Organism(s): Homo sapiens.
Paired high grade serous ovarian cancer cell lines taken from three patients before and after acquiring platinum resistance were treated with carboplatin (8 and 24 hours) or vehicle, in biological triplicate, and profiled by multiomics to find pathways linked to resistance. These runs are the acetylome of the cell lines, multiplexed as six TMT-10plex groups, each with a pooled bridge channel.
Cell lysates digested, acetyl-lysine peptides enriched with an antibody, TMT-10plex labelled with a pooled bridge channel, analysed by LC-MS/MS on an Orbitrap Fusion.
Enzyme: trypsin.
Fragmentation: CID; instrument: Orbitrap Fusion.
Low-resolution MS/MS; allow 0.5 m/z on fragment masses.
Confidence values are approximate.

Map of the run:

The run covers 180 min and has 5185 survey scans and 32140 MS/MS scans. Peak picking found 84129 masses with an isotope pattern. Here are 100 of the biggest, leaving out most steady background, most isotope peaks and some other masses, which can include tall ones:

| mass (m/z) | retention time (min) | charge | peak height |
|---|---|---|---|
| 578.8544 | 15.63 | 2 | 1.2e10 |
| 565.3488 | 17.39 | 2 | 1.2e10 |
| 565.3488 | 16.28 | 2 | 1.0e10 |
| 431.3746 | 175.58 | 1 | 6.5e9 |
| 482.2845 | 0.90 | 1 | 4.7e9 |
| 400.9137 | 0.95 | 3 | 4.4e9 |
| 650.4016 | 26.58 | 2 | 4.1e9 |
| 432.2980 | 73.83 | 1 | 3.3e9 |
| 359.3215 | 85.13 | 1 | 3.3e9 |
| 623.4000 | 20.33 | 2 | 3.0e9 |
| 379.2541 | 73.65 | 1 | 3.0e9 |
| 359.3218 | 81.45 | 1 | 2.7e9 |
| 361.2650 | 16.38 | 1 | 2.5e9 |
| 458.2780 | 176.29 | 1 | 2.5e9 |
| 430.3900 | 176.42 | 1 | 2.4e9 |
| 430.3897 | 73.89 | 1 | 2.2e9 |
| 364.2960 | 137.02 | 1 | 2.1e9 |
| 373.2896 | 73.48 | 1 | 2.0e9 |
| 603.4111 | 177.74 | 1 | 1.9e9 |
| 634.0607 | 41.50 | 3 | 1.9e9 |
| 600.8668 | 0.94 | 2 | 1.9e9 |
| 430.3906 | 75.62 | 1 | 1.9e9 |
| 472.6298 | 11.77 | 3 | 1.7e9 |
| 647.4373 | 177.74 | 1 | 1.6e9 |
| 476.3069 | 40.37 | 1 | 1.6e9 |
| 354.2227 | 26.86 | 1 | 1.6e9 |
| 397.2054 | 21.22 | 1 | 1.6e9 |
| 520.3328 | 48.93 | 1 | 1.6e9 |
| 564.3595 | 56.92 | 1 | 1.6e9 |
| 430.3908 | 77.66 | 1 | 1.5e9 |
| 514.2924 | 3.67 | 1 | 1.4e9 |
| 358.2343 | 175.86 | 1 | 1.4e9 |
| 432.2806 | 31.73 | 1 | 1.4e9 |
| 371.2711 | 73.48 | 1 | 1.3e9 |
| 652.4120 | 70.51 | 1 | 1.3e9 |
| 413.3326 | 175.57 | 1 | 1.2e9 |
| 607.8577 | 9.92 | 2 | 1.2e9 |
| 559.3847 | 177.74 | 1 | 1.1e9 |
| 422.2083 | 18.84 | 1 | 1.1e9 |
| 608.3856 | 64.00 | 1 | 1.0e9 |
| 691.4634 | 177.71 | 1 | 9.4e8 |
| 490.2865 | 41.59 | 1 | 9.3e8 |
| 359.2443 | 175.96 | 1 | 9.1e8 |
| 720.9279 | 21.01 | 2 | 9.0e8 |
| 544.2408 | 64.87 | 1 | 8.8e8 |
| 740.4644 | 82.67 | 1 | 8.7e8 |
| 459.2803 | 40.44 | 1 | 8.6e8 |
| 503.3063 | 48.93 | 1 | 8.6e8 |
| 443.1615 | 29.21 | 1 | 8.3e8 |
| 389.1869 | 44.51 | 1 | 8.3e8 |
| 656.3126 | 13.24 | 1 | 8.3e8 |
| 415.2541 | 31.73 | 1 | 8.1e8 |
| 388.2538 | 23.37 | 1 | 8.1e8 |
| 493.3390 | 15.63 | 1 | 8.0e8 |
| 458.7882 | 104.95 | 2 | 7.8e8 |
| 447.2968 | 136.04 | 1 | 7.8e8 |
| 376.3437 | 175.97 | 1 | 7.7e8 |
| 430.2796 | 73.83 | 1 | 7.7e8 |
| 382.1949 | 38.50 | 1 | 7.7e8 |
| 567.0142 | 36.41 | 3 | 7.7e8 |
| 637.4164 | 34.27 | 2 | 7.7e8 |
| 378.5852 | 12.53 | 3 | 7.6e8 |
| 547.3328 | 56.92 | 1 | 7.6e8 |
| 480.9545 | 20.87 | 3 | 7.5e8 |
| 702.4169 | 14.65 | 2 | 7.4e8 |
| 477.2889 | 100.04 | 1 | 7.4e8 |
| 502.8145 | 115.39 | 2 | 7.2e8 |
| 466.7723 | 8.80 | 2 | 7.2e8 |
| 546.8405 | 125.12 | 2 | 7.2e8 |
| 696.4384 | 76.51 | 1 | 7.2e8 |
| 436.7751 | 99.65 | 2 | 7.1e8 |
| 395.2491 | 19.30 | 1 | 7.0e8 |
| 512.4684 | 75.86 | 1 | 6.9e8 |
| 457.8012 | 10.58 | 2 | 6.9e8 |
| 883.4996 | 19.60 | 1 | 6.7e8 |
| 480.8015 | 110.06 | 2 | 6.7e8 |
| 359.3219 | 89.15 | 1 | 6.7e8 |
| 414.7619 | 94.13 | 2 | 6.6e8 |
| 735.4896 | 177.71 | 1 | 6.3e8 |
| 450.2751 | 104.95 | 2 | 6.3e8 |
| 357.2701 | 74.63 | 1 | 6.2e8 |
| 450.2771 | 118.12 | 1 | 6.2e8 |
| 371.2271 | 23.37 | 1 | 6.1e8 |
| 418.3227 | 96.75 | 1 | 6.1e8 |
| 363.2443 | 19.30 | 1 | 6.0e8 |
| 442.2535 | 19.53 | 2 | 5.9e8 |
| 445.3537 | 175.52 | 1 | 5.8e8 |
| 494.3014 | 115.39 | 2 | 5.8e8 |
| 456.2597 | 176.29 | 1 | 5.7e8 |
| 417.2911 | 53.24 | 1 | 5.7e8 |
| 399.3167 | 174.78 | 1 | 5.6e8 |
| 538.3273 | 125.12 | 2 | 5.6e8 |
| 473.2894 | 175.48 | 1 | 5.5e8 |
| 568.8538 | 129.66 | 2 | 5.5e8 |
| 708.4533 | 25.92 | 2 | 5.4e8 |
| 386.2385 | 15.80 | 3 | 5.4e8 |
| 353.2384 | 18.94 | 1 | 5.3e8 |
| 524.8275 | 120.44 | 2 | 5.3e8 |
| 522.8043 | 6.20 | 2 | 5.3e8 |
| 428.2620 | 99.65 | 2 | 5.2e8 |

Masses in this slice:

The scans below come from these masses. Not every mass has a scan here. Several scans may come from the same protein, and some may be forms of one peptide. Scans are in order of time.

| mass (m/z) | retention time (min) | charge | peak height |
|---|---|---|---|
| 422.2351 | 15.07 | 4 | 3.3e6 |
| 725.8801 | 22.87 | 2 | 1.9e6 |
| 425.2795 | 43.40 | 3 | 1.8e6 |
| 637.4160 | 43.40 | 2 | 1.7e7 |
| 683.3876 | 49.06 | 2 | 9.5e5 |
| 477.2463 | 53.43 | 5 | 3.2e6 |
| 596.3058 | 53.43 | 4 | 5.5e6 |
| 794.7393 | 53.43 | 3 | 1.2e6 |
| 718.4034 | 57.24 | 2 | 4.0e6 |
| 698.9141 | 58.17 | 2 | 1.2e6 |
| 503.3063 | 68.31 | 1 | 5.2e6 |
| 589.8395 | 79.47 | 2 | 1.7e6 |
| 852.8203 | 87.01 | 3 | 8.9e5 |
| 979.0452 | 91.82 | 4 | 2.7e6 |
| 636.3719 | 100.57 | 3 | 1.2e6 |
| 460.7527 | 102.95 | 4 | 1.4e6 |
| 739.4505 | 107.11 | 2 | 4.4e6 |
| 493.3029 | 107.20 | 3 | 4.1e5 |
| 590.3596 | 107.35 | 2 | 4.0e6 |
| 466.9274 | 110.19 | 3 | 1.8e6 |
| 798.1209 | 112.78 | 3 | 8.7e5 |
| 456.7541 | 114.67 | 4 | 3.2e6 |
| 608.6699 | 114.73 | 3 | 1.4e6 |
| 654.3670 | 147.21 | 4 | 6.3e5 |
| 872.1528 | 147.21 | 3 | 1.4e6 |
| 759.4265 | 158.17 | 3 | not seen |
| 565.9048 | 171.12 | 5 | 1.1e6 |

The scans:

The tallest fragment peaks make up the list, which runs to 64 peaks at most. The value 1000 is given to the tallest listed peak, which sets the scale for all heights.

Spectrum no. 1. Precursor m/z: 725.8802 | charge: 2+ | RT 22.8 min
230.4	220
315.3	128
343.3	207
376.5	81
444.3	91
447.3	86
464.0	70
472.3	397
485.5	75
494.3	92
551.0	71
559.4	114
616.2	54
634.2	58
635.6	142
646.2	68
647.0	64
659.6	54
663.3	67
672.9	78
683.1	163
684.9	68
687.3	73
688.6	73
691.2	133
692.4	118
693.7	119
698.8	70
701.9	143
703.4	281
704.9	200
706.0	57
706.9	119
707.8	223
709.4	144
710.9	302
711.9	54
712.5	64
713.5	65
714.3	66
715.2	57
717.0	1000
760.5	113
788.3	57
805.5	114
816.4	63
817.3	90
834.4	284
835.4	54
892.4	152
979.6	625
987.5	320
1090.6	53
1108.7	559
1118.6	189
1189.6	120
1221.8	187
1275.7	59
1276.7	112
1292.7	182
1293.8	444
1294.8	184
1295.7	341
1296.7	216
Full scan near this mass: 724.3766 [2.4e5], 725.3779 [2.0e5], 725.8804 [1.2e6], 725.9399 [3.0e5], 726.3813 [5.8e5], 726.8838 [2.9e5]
Top candidate: (+229.16)-LESSNGK(+42.01)MASR (99%)
From: Putative RNA-binding protein Luc7-like 1 (LUC7L, Q9NQ29)
Annotation: 315.3 -> a1; 343.3 -> b1; 444.3 -> a2; 472.3 -> b2; 494.3 -> b7++; 559.4 -> b3; 616.2 -> y5-H2O; 634.2 -> y5; 646.2 -> b4; 691.2 -> y6; 717.0 -> p-H2O++; 760.5 -> b5; 788.3 -> y7-NH3; 805.5 -> y7; 817.3 -> b6; 892.4 -> y8; 979.6 -> y9; 987.5 -> b7; 1108.7 -> y10; 1118.6 -> b8; 1189.6 -> b9; 1276.7 -> b10

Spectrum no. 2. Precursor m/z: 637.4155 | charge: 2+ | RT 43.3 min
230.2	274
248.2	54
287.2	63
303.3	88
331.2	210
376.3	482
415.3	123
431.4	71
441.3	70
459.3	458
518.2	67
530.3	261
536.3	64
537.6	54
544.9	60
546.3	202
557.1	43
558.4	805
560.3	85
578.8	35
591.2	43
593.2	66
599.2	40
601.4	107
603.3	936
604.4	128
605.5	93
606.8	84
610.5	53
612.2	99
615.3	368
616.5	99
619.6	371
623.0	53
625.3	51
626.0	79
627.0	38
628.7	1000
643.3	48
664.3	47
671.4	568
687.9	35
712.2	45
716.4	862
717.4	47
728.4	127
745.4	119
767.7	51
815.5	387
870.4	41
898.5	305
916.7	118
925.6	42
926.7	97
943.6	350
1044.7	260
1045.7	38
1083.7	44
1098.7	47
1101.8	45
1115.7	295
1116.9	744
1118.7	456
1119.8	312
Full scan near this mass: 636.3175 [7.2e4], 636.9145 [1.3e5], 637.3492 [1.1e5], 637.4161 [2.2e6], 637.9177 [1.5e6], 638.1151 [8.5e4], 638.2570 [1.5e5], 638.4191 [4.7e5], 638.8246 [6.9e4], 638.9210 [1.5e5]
Top candidate: (+229.16)-TQVLGK(+42.01)K(+229.16) (99%)
From: Phosphorylated adapter RNA export protein (PHAX, Q9H814)
Annotation: 303.3 -> a1; 331.2 -> b1; 376.3 -> y1; 431.4 -> a2; 459.3 -> b2; 530.3 -> a3; 546.3 -> y2; 558.4 -> b3; 603.3 -> y3; 604.4 -> y3 13C; 628.7 -> p-H2O++; 671.4 -> b4; 716.4 -> y4; 717.4 -> y4 13C; 728.4 -> b5; 815.5 -> y5; 898.5 -> b6; 925.6 -> y6-H2O; 943.6 -> y6

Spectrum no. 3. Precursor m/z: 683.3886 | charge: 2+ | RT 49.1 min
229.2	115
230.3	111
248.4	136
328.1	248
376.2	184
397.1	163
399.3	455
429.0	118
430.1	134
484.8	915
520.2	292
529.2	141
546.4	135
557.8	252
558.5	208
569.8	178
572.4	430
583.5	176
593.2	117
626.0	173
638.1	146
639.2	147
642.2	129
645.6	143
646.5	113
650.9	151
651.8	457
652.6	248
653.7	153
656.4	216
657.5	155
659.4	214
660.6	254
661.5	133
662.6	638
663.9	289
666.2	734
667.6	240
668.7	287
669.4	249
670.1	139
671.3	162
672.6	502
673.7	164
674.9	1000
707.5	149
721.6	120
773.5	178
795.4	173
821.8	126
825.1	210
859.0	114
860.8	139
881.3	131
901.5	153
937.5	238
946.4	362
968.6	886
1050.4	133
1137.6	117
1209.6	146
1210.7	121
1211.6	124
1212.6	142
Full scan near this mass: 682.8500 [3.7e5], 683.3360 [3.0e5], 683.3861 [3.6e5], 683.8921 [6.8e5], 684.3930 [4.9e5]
Top candidate: (+229.16)-SLYNLGGSK(+42.01)R (90%)
From: Keratin, type II cytoskeletal 5 (KRT5, P13647) (or a close relative), a common contaminant
Annotation: 328.1 -> y2-NH3; 430.1 -> b2; 546.4 -> y5; 593.2 -> b3; 659.4 -> y6; 674.9 -> p-H2O++; 707.5 -> b4; 773.5 -> y7

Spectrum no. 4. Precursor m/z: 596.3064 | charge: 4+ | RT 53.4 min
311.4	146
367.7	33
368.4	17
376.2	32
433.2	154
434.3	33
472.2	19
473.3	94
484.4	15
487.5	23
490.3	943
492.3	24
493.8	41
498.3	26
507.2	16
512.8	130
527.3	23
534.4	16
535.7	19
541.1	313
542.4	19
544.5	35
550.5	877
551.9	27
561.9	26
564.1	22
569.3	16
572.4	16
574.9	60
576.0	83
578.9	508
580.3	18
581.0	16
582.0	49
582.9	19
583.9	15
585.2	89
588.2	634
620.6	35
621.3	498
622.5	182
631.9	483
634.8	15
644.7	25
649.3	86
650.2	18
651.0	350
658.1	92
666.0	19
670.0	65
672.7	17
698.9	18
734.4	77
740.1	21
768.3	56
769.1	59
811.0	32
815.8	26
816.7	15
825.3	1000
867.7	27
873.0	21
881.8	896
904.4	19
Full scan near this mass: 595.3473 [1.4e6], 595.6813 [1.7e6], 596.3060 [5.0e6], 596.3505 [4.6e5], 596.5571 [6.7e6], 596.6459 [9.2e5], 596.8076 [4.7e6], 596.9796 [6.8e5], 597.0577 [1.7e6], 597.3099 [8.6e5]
Top candidate: (+229.16)-ELMTHHVHTYGLIMGGSNR (99%)
From: ATP-dependent RNA helicase DDX18 (DDX18, Q9NVP1)
Annotation: 311.4 -> y6++; 367.7 -> y7++; 376.2 -> y3; 433.2 -> y4; 434.3 -> y4 13C; 473.3 -> y5-NH3; 490.3 -> y5; 512.8 -> b11+++; 550.5 -> b12+++; 576.0 -> y11-H2O++; 585.2 -> y11++; 621.3 -> y6; 622.5 -> y6 13C; 649.3 -> b9-H2O++; 651.0 -> b15+++; 734.4 -> y7; 740.1 -> b10++; 825.3 -> b12++; 881.8 -> b13++

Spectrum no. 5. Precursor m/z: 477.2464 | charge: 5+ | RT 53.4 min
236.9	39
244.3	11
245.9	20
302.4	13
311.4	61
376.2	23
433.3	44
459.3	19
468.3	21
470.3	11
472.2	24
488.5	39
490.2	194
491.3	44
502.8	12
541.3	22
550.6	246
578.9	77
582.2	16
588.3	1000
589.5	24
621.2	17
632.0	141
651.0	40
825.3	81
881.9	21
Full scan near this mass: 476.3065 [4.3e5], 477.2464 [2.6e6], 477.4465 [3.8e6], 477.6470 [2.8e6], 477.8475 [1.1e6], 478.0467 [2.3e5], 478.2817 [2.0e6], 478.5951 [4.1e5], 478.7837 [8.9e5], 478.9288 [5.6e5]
Same neutral mass as scan 4, at another charge and at about the same time. Recurring here: scan 4's b12++, b12+++, y3, y4, y5, y6 and y6++.
Top candidate: (+229.16)-ELMTHHVHTYGLIMGGSNR (90%)
From: ATP-dependent RNA helicase DDX18 (DDX18, Q9NVP1)
Annotation: 311.4 -> y6++; 376.2 -> y3; 433.3 -> y4; 490.2 -> y5; 491.3 -> y5 13C; 550.6 -> b12+++; 588.3 -> b13+++; 621.2 -> y6; 632.0 -> b14+++ or y17-H2O+++; 825.3 -> b12++

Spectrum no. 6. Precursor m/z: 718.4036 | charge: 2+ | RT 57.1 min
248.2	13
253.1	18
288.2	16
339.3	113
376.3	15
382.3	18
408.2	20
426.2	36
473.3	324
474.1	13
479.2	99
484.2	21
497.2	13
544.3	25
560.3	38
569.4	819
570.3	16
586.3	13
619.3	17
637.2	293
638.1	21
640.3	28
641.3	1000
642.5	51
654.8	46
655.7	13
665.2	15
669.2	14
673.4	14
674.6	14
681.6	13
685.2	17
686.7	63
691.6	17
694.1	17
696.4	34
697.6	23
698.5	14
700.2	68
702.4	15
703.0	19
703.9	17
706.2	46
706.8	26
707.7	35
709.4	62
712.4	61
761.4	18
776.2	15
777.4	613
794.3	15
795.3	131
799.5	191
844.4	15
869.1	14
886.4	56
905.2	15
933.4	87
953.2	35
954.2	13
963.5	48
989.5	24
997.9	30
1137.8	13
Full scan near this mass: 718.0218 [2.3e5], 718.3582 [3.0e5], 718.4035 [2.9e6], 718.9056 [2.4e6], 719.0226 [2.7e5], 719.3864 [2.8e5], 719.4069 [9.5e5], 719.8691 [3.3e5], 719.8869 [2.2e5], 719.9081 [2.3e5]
Top candidate: (+42.01)-PEPTK(+42.01)SAPAPK(+229.16) (99%)
From: Histone H2B type 1-D (H2BC5, P58876)
Annotation: 473.3 -> y2; 474.1 -> y2 13C; 544.3 -> y3; 637.2 -> b5; 638.1 -> b5 13C; 641.3 -> y4; 642.5 -> y4 13C; 706.2 -> b6-H2O; 709.4 -> p-H2O++; 712.4 -> y5; 777.4 -> b7-H2O; 795.3 -> b7; 799.5 -> y6; 963.5 -> b9

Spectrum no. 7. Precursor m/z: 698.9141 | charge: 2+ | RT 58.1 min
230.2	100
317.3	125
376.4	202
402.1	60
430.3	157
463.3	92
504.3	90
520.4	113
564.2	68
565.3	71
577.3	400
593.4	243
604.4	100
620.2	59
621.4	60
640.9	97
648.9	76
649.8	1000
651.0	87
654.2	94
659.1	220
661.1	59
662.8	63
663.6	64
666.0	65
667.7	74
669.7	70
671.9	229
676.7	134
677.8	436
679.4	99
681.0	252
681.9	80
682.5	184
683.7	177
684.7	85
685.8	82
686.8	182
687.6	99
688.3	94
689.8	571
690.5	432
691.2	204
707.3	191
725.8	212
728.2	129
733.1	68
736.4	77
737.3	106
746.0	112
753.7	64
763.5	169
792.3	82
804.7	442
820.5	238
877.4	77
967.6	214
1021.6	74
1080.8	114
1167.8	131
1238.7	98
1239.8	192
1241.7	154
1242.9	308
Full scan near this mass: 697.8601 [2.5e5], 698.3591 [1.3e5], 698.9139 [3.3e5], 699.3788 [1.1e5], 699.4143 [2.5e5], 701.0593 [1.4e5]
Relative to scan 3, this peptide measures about 31.05 Da heavier. Recurring here: scan 3's b2, b3 and b4. Moved by the same mass: scan 3's y5 to 577.3 (y4 here), y6 to 690.5 (y5 here), y7 to 804.7 (y6 here).
Top candidate: (+229.16)-SLYNLGGSK(+229.16) (99%)
From: Keratin, type II cytoskeletal 5 (KRT5, P13647) (or a close relative), a common contaminant
Annotation: 317.3 -> b1; 376.4 -> y1; 402.1 -> a2; 430.3 -> b2; 463.3 -> y2; 520.4 -> y3; 565.3 -> a3; 577.3 -> y4; 593.4 -> b3; 689.8 -> p-H2O++; 690.5 -> y5; 707.3 -> b4; 804.7 -> y6; 820.5 -> b5; 877.4 -> b6; 967.6 -> y7; 1021.6 -> b8; 1080.8 -> y8

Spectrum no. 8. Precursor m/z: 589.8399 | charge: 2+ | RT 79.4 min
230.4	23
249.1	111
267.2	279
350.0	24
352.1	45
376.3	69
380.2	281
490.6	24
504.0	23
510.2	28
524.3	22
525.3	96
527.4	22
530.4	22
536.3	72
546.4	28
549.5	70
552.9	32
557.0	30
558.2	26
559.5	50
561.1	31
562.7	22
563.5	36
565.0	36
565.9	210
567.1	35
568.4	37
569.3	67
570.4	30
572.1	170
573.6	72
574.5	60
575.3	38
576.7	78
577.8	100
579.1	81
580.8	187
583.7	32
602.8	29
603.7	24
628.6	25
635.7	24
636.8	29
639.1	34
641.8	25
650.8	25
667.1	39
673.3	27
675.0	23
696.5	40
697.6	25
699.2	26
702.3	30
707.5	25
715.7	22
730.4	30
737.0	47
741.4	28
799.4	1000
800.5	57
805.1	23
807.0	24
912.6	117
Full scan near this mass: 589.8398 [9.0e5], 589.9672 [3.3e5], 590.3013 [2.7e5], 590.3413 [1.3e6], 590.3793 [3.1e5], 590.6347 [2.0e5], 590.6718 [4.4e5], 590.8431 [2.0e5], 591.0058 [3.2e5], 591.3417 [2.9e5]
Top candidate: (+42.01)-SHLPMK(+42.01)LLR (90%)
From: ATP-dependent RNA helicase DDX18 (DDX18, Q9NVP1)
Annotation: 249.1 -> b2-H2O; 267.2 -> b2; 352.1 -> a3; 380.2 -> b3; 525.3 -> y8++; 580.8 -> p-H2O++; 702.3 -> y5; 799.4 -> y6; 800.5 -> y6 13C; 912.6 -> y7

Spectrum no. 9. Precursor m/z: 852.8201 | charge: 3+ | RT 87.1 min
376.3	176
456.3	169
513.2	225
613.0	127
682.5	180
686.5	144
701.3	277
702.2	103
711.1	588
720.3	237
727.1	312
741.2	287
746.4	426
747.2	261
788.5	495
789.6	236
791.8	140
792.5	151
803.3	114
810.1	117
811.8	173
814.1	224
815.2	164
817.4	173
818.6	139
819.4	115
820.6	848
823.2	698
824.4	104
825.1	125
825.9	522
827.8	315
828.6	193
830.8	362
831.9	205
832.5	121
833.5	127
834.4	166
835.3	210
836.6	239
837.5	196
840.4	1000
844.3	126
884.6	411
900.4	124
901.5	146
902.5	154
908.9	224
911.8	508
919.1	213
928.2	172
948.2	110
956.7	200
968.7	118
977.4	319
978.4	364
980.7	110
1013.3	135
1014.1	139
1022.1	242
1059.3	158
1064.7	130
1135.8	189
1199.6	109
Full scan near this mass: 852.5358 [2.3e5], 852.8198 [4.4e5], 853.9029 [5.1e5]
Top candidate: (+229.16)-VK(+229.16)PQPPLSDAYLSGMPAK(+42.01)R isolated at M+1 (99%)
From: Large proline-rich protein BAG6 (BAG6, P46379)
Annotation: 456.3 -> b4++; 513.2 -> y4; 686.5 -> b2; 701.3 -> y6; 702.2 -> y6 13C; 711.1 -> b9++; 746.4 -> b10++; 788.5 -> y7; 789.6 -> y7 13C; 823.2 -> y15++; 827.8 -> b11++; 884.6 -> b12++; 901.5 -> y8; 911.8 -> b4; 928.2 -> b13++; 956.7 -> b14++; 1022.1 -> b15++; 1064.7 -> y9; 1135.8 -> y10

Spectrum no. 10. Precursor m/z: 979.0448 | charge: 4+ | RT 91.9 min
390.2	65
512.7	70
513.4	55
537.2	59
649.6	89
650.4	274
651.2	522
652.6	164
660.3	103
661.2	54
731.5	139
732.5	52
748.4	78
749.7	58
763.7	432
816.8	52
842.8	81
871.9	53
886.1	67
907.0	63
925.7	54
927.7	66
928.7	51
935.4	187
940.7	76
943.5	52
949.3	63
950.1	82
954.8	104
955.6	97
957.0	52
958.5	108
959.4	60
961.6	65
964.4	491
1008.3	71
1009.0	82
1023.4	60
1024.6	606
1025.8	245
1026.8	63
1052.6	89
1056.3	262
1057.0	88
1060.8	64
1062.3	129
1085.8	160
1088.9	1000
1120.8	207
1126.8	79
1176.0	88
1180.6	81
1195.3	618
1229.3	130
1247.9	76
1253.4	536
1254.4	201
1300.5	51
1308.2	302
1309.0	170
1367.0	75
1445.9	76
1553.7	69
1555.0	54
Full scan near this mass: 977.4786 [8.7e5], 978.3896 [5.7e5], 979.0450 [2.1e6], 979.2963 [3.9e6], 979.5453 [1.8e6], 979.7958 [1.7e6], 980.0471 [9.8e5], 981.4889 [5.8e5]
Top candidate: (+229.16)-C(+57.02)FNPPPK(+229.16)PEPFQFGQSSQK(+229.16)PPVAGGK(+42.01)K(+229.16) (99%)
From: Phosphorylated adapter RNA export protein (PHAX, Q9H814)
Annotation: 390.2 -> b1; 512.7 -> y8++; 537.2 -> b2; 650.4 -> b7++; 651.2 -> b3; 660.3 -> y4; 661.2 -> y4 13C; 731.5 -> y5; 732.5 -> y5 13C; 748.4 -> b4; 763.7 -> b9++; 842.8 -> y12++; 927.7 -> y7; 935.4 -> y14++; 1009.0 -> y15++; 1024.6 -> y8; 1025.8 -> y8 13C; 1056.3 -> y23+++; 1308.2 -> y20++

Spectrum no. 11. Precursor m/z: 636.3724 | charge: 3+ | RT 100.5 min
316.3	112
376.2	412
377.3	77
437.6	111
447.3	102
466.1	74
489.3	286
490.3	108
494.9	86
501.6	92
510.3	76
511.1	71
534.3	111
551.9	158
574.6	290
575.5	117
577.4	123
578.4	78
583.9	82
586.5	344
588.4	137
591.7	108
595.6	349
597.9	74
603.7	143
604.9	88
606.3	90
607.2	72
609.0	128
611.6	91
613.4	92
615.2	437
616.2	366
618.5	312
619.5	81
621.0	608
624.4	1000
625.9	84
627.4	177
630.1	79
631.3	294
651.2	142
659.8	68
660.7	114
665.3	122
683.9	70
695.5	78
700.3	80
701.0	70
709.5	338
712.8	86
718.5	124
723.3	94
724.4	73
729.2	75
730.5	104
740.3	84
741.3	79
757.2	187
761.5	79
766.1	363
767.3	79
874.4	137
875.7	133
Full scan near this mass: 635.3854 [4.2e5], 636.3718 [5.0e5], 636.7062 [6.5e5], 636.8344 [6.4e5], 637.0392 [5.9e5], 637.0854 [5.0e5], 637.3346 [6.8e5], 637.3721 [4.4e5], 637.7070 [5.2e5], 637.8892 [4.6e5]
Top candidate: (+229.16)-YLLAALGGNSSPSAK(+229.16) (90%)
From: Large ribosomal subunit protein P2 (RPLP2, P05387)
Annotation: 376.2 -> y1; 377.3 -> y1 13C; 447.3 -> y2; 494.9 -> b8++; 534.3 -> y3; 551.9 -> b9++; 586.5 -> b10-H2O++; 595.6 -> b10++; 631.3 -> y4; 700.3 -> y5-H2O; 718.5 -> y5; 761.5 -> b5; 874.4 -> b6

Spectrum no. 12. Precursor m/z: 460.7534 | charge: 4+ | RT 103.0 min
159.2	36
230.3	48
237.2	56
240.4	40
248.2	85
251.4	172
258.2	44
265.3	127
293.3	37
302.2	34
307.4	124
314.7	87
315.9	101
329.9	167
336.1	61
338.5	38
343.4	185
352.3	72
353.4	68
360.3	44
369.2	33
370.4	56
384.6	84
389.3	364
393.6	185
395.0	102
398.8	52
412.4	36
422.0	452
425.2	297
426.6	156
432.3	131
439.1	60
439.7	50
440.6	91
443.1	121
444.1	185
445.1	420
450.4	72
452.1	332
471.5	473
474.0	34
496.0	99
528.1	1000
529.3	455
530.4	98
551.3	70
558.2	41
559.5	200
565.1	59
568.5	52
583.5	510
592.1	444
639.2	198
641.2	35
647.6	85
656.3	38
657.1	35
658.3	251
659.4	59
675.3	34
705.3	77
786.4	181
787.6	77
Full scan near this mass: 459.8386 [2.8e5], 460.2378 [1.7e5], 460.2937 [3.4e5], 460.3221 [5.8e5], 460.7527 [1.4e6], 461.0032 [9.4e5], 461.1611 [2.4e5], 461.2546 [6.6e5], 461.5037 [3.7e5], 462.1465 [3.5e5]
Top candidate: (+229.16)-LWEQLVHFHVM(+15.99)R (99%)
From: Proteasome assembly chaperone 4 (PSMG4, Q5JS54)
Annotation: 265.3 -> b2++; 314.7 -> y7+++; 343.4 -> b1; 395.0 -> y9+++; 422.0 -> y6++; 471.5 -> y7++; 528.1 -> y8++; 529.3 -> b2; 530.4 -> b2 13C; 558.2 -> y4; 559.5 -> b7-H2O++; 568.5 -> b7++; 592.1 -> y9++; 658.3 -> b3; 659.4 -> b3 13C; 705.3 -> y5; 786.4 -> b4

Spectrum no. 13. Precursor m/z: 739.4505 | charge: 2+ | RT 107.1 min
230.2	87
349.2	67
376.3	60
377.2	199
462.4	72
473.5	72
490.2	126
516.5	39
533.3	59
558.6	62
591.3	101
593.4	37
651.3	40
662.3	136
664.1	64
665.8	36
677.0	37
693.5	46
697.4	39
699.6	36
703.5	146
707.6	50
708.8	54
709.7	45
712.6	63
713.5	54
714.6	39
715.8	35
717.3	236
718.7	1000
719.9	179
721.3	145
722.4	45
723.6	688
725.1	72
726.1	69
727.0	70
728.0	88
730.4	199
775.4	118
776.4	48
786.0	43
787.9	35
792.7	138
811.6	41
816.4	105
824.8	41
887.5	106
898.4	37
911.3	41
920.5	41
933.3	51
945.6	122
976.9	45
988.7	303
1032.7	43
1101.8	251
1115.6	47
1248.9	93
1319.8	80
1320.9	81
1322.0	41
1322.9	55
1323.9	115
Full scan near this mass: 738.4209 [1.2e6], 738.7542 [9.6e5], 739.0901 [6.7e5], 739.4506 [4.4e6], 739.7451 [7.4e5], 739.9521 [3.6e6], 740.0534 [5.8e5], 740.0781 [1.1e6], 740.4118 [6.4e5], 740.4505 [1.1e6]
Top candidate: (+229.16)-FITALK(+42.01)STGLR (99%)
From: Glutaminase kidney isoform, mitochondrial (GLS, O94925)
Annotation: 349.2 -> a1; 377.2 -> b1; 462.4 -> a2; 490.2 -> b2; 533.3 -> y5; 591.3 -> b3; 662.3 -> b4; 703.5 -> y6; 730.4 -> p-H2O++; 775.4 -> b5; 776.4 -> b5 13C; 816.4 -> y7; 887.5 -> y8; 945.6 -> b6; 988.7 -> y9; 1032.7 -> b7; 1101.8 -> y10; 1115.6 -> b8-H2O

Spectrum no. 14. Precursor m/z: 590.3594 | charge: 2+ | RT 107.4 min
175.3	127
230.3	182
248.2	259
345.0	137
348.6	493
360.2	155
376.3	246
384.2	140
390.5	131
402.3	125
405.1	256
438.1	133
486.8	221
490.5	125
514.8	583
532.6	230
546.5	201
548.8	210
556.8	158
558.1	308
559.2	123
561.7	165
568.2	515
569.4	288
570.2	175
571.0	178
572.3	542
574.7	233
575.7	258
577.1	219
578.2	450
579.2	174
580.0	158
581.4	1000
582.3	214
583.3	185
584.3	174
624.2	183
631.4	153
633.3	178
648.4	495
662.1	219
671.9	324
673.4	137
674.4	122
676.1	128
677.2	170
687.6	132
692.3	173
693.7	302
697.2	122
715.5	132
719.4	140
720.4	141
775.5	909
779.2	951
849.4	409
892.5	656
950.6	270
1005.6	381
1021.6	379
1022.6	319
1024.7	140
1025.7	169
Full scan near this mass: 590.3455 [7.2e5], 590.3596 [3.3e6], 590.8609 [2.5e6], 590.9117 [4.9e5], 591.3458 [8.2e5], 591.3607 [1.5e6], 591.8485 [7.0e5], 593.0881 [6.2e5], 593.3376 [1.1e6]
Top candidate: (+229.16)-TAFVMLLR (99%)
From: Condensin-2 complex subunit G2 (NCAPG2, Q86XI2)
Annotation: 384.2 -> b2-H2O or y3-NH3; 402.3 -> b2; 581.4 -> p-H2O++; 631.4 -> y5; 648.4 -> b4; 849.4 -> y7; 892.5 -> b6; 1005.6 -> b7

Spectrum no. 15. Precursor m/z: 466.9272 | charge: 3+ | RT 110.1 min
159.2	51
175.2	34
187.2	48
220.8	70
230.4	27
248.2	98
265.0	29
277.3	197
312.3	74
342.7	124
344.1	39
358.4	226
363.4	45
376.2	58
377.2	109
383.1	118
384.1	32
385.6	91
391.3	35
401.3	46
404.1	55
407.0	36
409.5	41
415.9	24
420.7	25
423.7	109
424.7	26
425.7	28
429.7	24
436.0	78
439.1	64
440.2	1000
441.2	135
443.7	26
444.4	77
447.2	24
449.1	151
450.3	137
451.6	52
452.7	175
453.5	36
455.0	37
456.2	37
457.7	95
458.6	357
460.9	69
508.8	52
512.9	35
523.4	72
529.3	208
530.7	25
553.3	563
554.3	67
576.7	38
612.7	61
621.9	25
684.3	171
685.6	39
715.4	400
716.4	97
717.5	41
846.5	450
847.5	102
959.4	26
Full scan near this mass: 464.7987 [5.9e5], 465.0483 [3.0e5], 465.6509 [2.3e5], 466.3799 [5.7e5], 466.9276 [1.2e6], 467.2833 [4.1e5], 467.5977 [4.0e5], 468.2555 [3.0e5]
Top candidate: (+229.16)-WLWMLGAHR (99%)
From: S-adenosyl-L-methionine-dependent tRNA 4-demethylwyosine synthase TYW1 (TYW1, Q9NV66)
Annotation: 159.2 -> imm(W); 175.2 -> y1; 220.8 -> y4++; 277.3 -> y5++; 342.7 -> y6++; 358.4 -> b3++; 383.1 -> y3; 384.1 -> y3 13C; 423.7 -> b4++; 440.2 -> y4; 441.2 -> y4 13C; 508.8 -> b6++; 529.3 -> b2; 553.3 -> y5; 554.3 -> y5 13C; 612.7 -> b8++; 684.3 -> y6; 715.4 -> b3; 716.4 -> b3 13C; 846.5 -> b4; 847.5 -> b4 13C; 959.4 -> b5

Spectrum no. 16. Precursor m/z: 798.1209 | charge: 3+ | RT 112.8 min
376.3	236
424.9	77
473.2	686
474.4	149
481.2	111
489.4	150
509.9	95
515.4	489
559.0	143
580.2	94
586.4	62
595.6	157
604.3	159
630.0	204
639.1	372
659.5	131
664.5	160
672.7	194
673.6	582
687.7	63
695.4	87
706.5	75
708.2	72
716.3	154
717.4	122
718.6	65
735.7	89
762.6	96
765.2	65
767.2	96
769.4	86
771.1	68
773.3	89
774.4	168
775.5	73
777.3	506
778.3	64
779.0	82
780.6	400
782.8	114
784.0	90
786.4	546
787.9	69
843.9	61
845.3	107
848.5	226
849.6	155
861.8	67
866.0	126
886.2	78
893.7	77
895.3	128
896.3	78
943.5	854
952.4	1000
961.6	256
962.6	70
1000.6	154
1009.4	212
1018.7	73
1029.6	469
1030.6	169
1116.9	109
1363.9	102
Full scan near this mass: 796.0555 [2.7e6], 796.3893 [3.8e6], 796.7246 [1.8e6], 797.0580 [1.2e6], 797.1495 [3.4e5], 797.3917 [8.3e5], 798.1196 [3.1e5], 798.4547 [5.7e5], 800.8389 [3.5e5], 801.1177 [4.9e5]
Top candidate: (+229.16)-SYLLAALGGNSSPSAK(+42.01)DIK(+229.16) (99%)
From: Large ribosomal subunit protein P2 (RPLP2, P05387)
Annotation: 376.3 -> y1; 424.9 -> b6++; 489.4 -> y2; 515.4 -> y7++; 559.0 -> y8++; 595.6 -> b10++; 604.3 -> y3; 630.0 -> b11-H2O++; 639.1 -> b11++; 659.5 -> y10++; 673.6 -> b12-H2O++; 706.5 -> b4; 716.3 -> y12++; 773.3 -> y13++; 774.4 -> y4 or b14++; 777.3 -> b5; 778.3 -> b5 13C; 843.9 -> y15++; 845.3 -> y5; 848.5 -> b6; 849.6 -> b6 13C; 886.2 -> b16-H2O++; 895.3 -> b16++; 943.5 -> b17-H2O++ or b7-H2O; 952.4 -> b17++; 961.6 -> b7; 962.6 -> b7 13C; 1000.6 -> b8-H2O or b18-NH3++; 1009.4 -> b18++; 1018.7 -> b8; 1029.6 -> y7; 1030.6 -> y7 13C; 1116.9 -> y8; 1363.9 -> b12

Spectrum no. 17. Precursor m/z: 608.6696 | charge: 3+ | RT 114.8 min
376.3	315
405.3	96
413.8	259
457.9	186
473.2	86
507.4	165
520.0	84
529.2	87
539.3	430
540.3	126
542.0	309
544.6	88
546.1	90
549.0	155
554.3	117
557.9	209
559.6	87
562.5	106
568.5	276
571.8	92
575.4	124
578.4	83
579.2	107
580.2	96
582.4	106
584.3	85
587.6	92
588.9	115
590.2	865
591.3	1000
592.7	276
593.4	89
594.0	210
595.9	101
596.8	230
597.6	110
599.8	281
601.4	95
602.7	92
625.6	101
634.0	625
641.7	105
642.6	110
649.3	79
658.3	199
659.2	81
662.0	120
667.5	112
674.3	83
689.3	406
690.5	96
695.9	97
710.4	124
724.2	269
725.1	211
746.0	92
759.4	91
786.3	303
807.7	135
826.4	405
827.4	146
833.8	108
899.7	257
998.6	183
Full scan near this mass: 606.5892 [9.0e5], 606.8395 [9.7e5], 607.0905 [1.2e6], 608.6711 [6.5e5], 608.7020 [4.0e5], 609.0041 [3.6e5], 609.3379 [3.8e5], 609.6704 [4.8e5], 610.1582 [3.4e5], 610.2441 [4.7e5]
Against scan 12, the neutral mass is about 16.00 Da lighter. Shared peaks include scan 12's b2, b3, b4 and b7++. Shifted by that mass, divided by the ion's charge: that scan's y4 to 542.0, y5 to 689.3, y6++ to 413.8, y8++ to 520.0.
Top candidate: (+229.16)-LWEQLVHFHVMR (99%)
From: Proteasome assembly chaperone 4 (PSMG4, Q5JS54)
Annotation: 405.3 -> y3; 413.8 -> y6++; 520.0 -> y8++; 529.2 -> b2; 542.0 -> y4; 568.5 -> b7++; 602.7 -> p-H2O+++; 658.3 -> b3; 659.2 -> b3 13C; 689.3 -> y5; 710.4 -> b9++; 786.3 -> b4; 826.4 -> y6; 827.4 -> y6 13C; 998.6 -> b6

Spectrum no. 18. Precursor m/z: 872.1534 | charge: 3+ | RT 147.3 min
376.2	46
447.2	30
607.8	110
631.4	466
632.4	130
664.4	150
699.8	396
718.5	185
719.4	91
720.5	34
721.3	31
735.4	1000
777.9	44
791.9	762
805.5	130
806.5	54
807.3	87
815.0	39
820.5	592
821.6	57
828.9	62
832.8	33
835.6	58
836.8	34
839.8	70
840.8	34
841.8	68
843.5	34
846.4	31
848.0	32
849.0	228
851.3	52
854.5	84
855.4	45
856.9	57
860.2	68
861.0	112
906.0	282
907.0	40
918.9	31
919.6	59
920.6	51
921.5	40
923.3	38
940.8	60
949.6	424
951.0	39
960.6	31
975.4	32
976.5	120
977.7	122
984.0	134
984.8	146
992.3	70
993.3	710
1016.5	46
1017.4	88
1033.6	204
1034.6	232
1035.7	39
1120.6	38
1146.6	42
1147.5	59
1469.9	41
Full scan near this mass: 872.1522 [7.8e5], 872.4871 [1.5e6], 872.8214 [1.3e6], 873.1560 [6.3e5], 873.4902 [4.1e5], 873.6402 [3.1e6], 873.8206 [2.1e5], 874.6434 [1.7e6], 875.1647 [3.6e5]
Relative to scan 11, the neutral mass is about 707.34 Da heavier. Recurring here: that scan's y1, y2, y4 and y5. Shifted by that mass, divided by the ion's charge: scan 11's b9++ to 906.0 (b15++ here).
Top candidate: (+229.16)-MRYVASYLLAALGGNSSPSAK(+229.16) (99%)
From: Large ribosomal subunit protein P2 (RPLP2, P05387)
Annotation: 376.2 -> y1; 447.2 -> y2; 607.8 -> b8++; 631.4 -> y4; 632.4 -> y4 13C; 699.8 -> b10++; 718.5 -> y5; 719.4 -> y5 13C; 791.9 -> b12++; 805.5 -> y6; 806.5 -> y6 13C; 906.0 -> b15++; 976.5 -> y8; 984.0 -> b17-NH3++ or b17-H2O++; 1033.6 -> y9; 1146.6 -> y10

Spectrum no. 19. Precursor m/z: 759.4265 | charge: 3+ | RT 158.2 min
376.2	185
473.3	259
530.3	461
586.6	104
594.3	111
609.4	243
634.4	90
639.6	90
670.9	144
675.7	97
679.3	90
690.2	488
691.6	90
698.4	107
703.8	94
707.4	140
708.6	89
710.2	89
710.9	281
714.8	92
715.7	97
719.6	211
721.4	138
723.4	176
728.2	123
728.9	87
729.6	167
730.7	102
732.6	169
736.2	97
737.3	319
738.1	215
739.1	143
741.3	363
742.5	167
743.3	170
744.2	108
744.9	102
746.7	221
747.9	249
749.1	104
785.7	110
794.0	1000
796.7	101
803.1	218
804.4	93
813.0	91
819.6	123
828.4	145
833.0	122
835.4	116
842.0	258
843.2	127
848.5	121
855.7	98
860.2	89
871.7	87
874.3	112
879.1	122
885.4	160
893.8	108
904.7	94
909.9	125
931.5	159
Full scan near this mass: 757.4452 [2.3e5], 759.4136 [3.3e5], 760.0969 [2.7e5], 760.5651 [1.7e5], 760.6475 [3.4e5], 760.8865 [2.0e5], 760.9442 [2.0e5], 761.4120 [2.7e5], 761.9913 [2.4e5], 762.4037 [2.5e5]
Top candidate: (+229.16)-LAAMLNFNLQQLC(+57.02)GPK(+229.16) (99%)
From: Ubiquitin conjugation factor E4 B (UBE4B, O95155)
Annotation: 376.2 -> y1; 473.3 -> y2; 530.3 -> y3; 609.4 -> b9++; 690.2 -> y4; 737.3 -> b11++; 794.0 -> b12++; 931.5 -> y6

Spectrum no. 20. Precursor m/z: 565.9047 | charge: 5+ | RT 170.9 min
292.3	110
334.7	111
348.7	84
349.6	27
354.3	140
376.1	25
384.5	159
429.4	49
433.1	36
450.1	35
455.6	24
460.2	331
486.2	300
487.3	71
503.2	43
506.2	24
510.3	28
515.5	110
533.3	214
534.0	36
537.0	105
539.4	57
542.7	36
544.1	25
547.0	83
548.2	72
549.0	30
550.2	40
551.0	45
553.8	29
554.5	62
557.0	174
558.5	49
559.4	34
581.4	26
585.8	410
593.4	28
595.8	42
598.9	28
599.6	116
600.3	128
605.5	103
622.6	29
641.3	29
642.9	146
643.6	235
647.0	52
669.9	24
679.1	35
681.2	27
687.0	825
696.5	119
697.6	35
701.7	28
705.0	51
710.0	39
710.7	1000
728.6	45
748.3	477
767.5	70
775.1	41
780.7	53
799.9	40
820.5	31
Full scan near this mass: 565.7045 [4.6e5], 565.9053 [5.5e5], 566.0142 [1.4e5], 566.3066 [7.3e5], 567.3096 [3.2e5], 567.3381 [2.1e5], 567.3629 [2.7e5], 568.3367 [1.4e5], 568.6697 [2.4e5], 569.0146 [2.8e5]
Top candidate: (+229.16)-AQGPLAMLQHFDTIYSILHHFR isolated at M+1 (99%)
From: Condensin complex subunit 1 (NCAPD2, Q15021)
Annotation: 292.3 -> b4++; 384.5 -> b6++; 429.4 -> b2; 486.2 -> b3; 487.3 -> b3 13C; 537.0 -> y8++; 605.5 -> y14+++; 687.0 -> y16+++; 696.5 -> b5; 697.6 -> b5 13C; 710.7 -> y17+++; 748.3 -> y18+++; 767.5 -> b6

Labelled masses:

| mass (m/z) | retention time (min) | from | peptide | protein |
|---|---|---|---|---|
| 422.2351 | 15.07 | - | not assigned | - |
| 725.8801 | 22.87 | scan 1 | (+229.16)-LESSNGK(+42.01)MASR | LUC7L |
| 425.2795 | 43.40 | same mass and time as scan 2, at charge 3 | (+229.16)-TQVLGK(+42.01)K(+229.16) | PHAX |
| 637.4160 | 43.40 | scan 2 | (+229.16)-TQVLGK(+42.01)K(+229.16) | PHAX |
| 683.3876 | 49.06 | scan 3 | (+229.16)-SLYNLGGSK(+42.01)R | KRT5 (or a close relative), a contaminant |
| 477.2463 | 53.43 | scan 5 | (+229.16)-ELMTHHVHTYGLIMGGSNR | DDX18 |
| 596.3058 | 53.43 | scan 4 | (+229.16)-ELMTHHVHTYGLIMGGSNR | DDX18 |
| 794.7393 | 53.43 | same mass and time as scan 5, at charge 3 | (+229.16)-ELMTHHVHTYGLIMGGSNR | DDX18 |
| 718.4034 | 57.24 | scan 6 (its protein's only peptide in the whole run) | (+42.01)-PEPTK(+42.01)SAPAPK(+229.16) | H2BC5 (rests on one peptide) |
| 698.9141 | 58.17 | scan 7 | (+229.16)-SLYNLGGSK(+229.16) | KRT5 (or a close relative), a contaminant |
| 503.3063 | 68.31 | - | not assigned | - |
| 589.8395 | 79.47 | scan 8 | (+42.01)-SHLPMK(+42.01)LLR | DDX18 |
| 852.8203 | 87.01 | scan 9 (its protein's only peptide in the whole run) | (+229.16)-VK(+229.16)PQPPLSDAYLSGMPAK(+42.01)R isolated at M+1 | BAG6 (rests on one peptide) |
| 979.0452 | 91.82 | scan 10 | (+229.16)-C(+57.02)FNPPPK(+229.16)PEPFQFGQSSQK(+229.16)PPVAGGK(+42.01)K(+229.16) | PHAX |
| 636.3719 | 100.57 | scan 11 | (+229.16)-YLLAALGGNSSPSAK(+229.16) | RPLP2 |
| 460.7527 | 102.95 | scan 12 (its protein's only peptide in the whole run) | (+229.16)-LWEQLVHFHVM(+15.99)R | PSMG4 (rests on one peptide) |
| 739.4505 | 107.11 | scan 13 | (+229.16)-FITALK(+42.01)STGLR | GLS |
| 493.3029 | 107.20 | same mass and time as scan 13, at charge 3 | (+229.16)-FITALK(+42.01)STGLR | GLS |
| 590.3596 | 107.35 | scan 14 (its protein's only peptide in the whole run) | (+229.16)-TAFVMLLR | NCAPG2 (rests on one peptide) |
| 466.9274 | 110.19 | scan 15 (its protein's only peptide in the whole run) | (+229.16)-WLWMLGAHR | TYW1 (rests on one peptide) |
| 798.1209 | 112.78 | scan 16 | (+229.16)-SYLLAALGGNSSPSAK(+42.01)DIK(+229.16) | RPLP2 |
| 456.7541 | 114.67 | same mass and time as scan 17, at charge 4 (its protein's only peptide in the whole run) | (+229.16)-LWEQLVHFHVMR | PSMG4 (rests on one peptide) |
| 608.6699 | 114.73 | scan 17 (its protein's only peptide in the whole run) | (+229.16)-LWEQLVHFHVMR | PSMG4 (rests on one peptide) |
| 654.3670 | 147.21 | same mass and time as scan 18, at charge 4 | (+229.16)-MRYVASYLLAALGGNSSPSAK(+229.16) | RPLP2 |
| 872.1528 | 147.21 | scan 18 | (+229.16)-MRYVASYLLAALGGNSSPSAK(+229.16) | RPLP2 |
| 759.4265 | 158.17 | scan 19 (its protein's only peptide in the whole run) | (+229.16)-LAAMLNFNLQQLC(+57.02)GPK(+229.16) | UBE4B (rests on one peptide) |
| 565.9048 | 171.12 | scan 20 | (+229.16)-AQGPLAMLQHFDTIYSILHHFR isolated at M+1 | NCAPD2 |

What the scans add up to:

- Scans 2 and 10: 2 peptides of Phosphorylated adapter RNA export protein (PHAX, Q9H814). These scans cover residues 87-113 and 327-333 of its 394 residues.
- Scans 3 and 7: 2 peptides of Keratin, type II cytoskeletal 5 (KRT5, P13647), a common contaminant. These scans cover residues 64-73 of its 590 residues.
- Scans 4, 5 and 8: 2 peptides of ATP-dependent RNA helicase DDX18 (DDX18, Q9NVP1). These scans cover residues 2-10 and 273-291 of its 670 residues.
- Scans 11, 16 and 18: 3 peptides of Large ribosomal subunit protein P2 (RPLP2, P05387). These scans cover residues 1-24 of its 115 residues.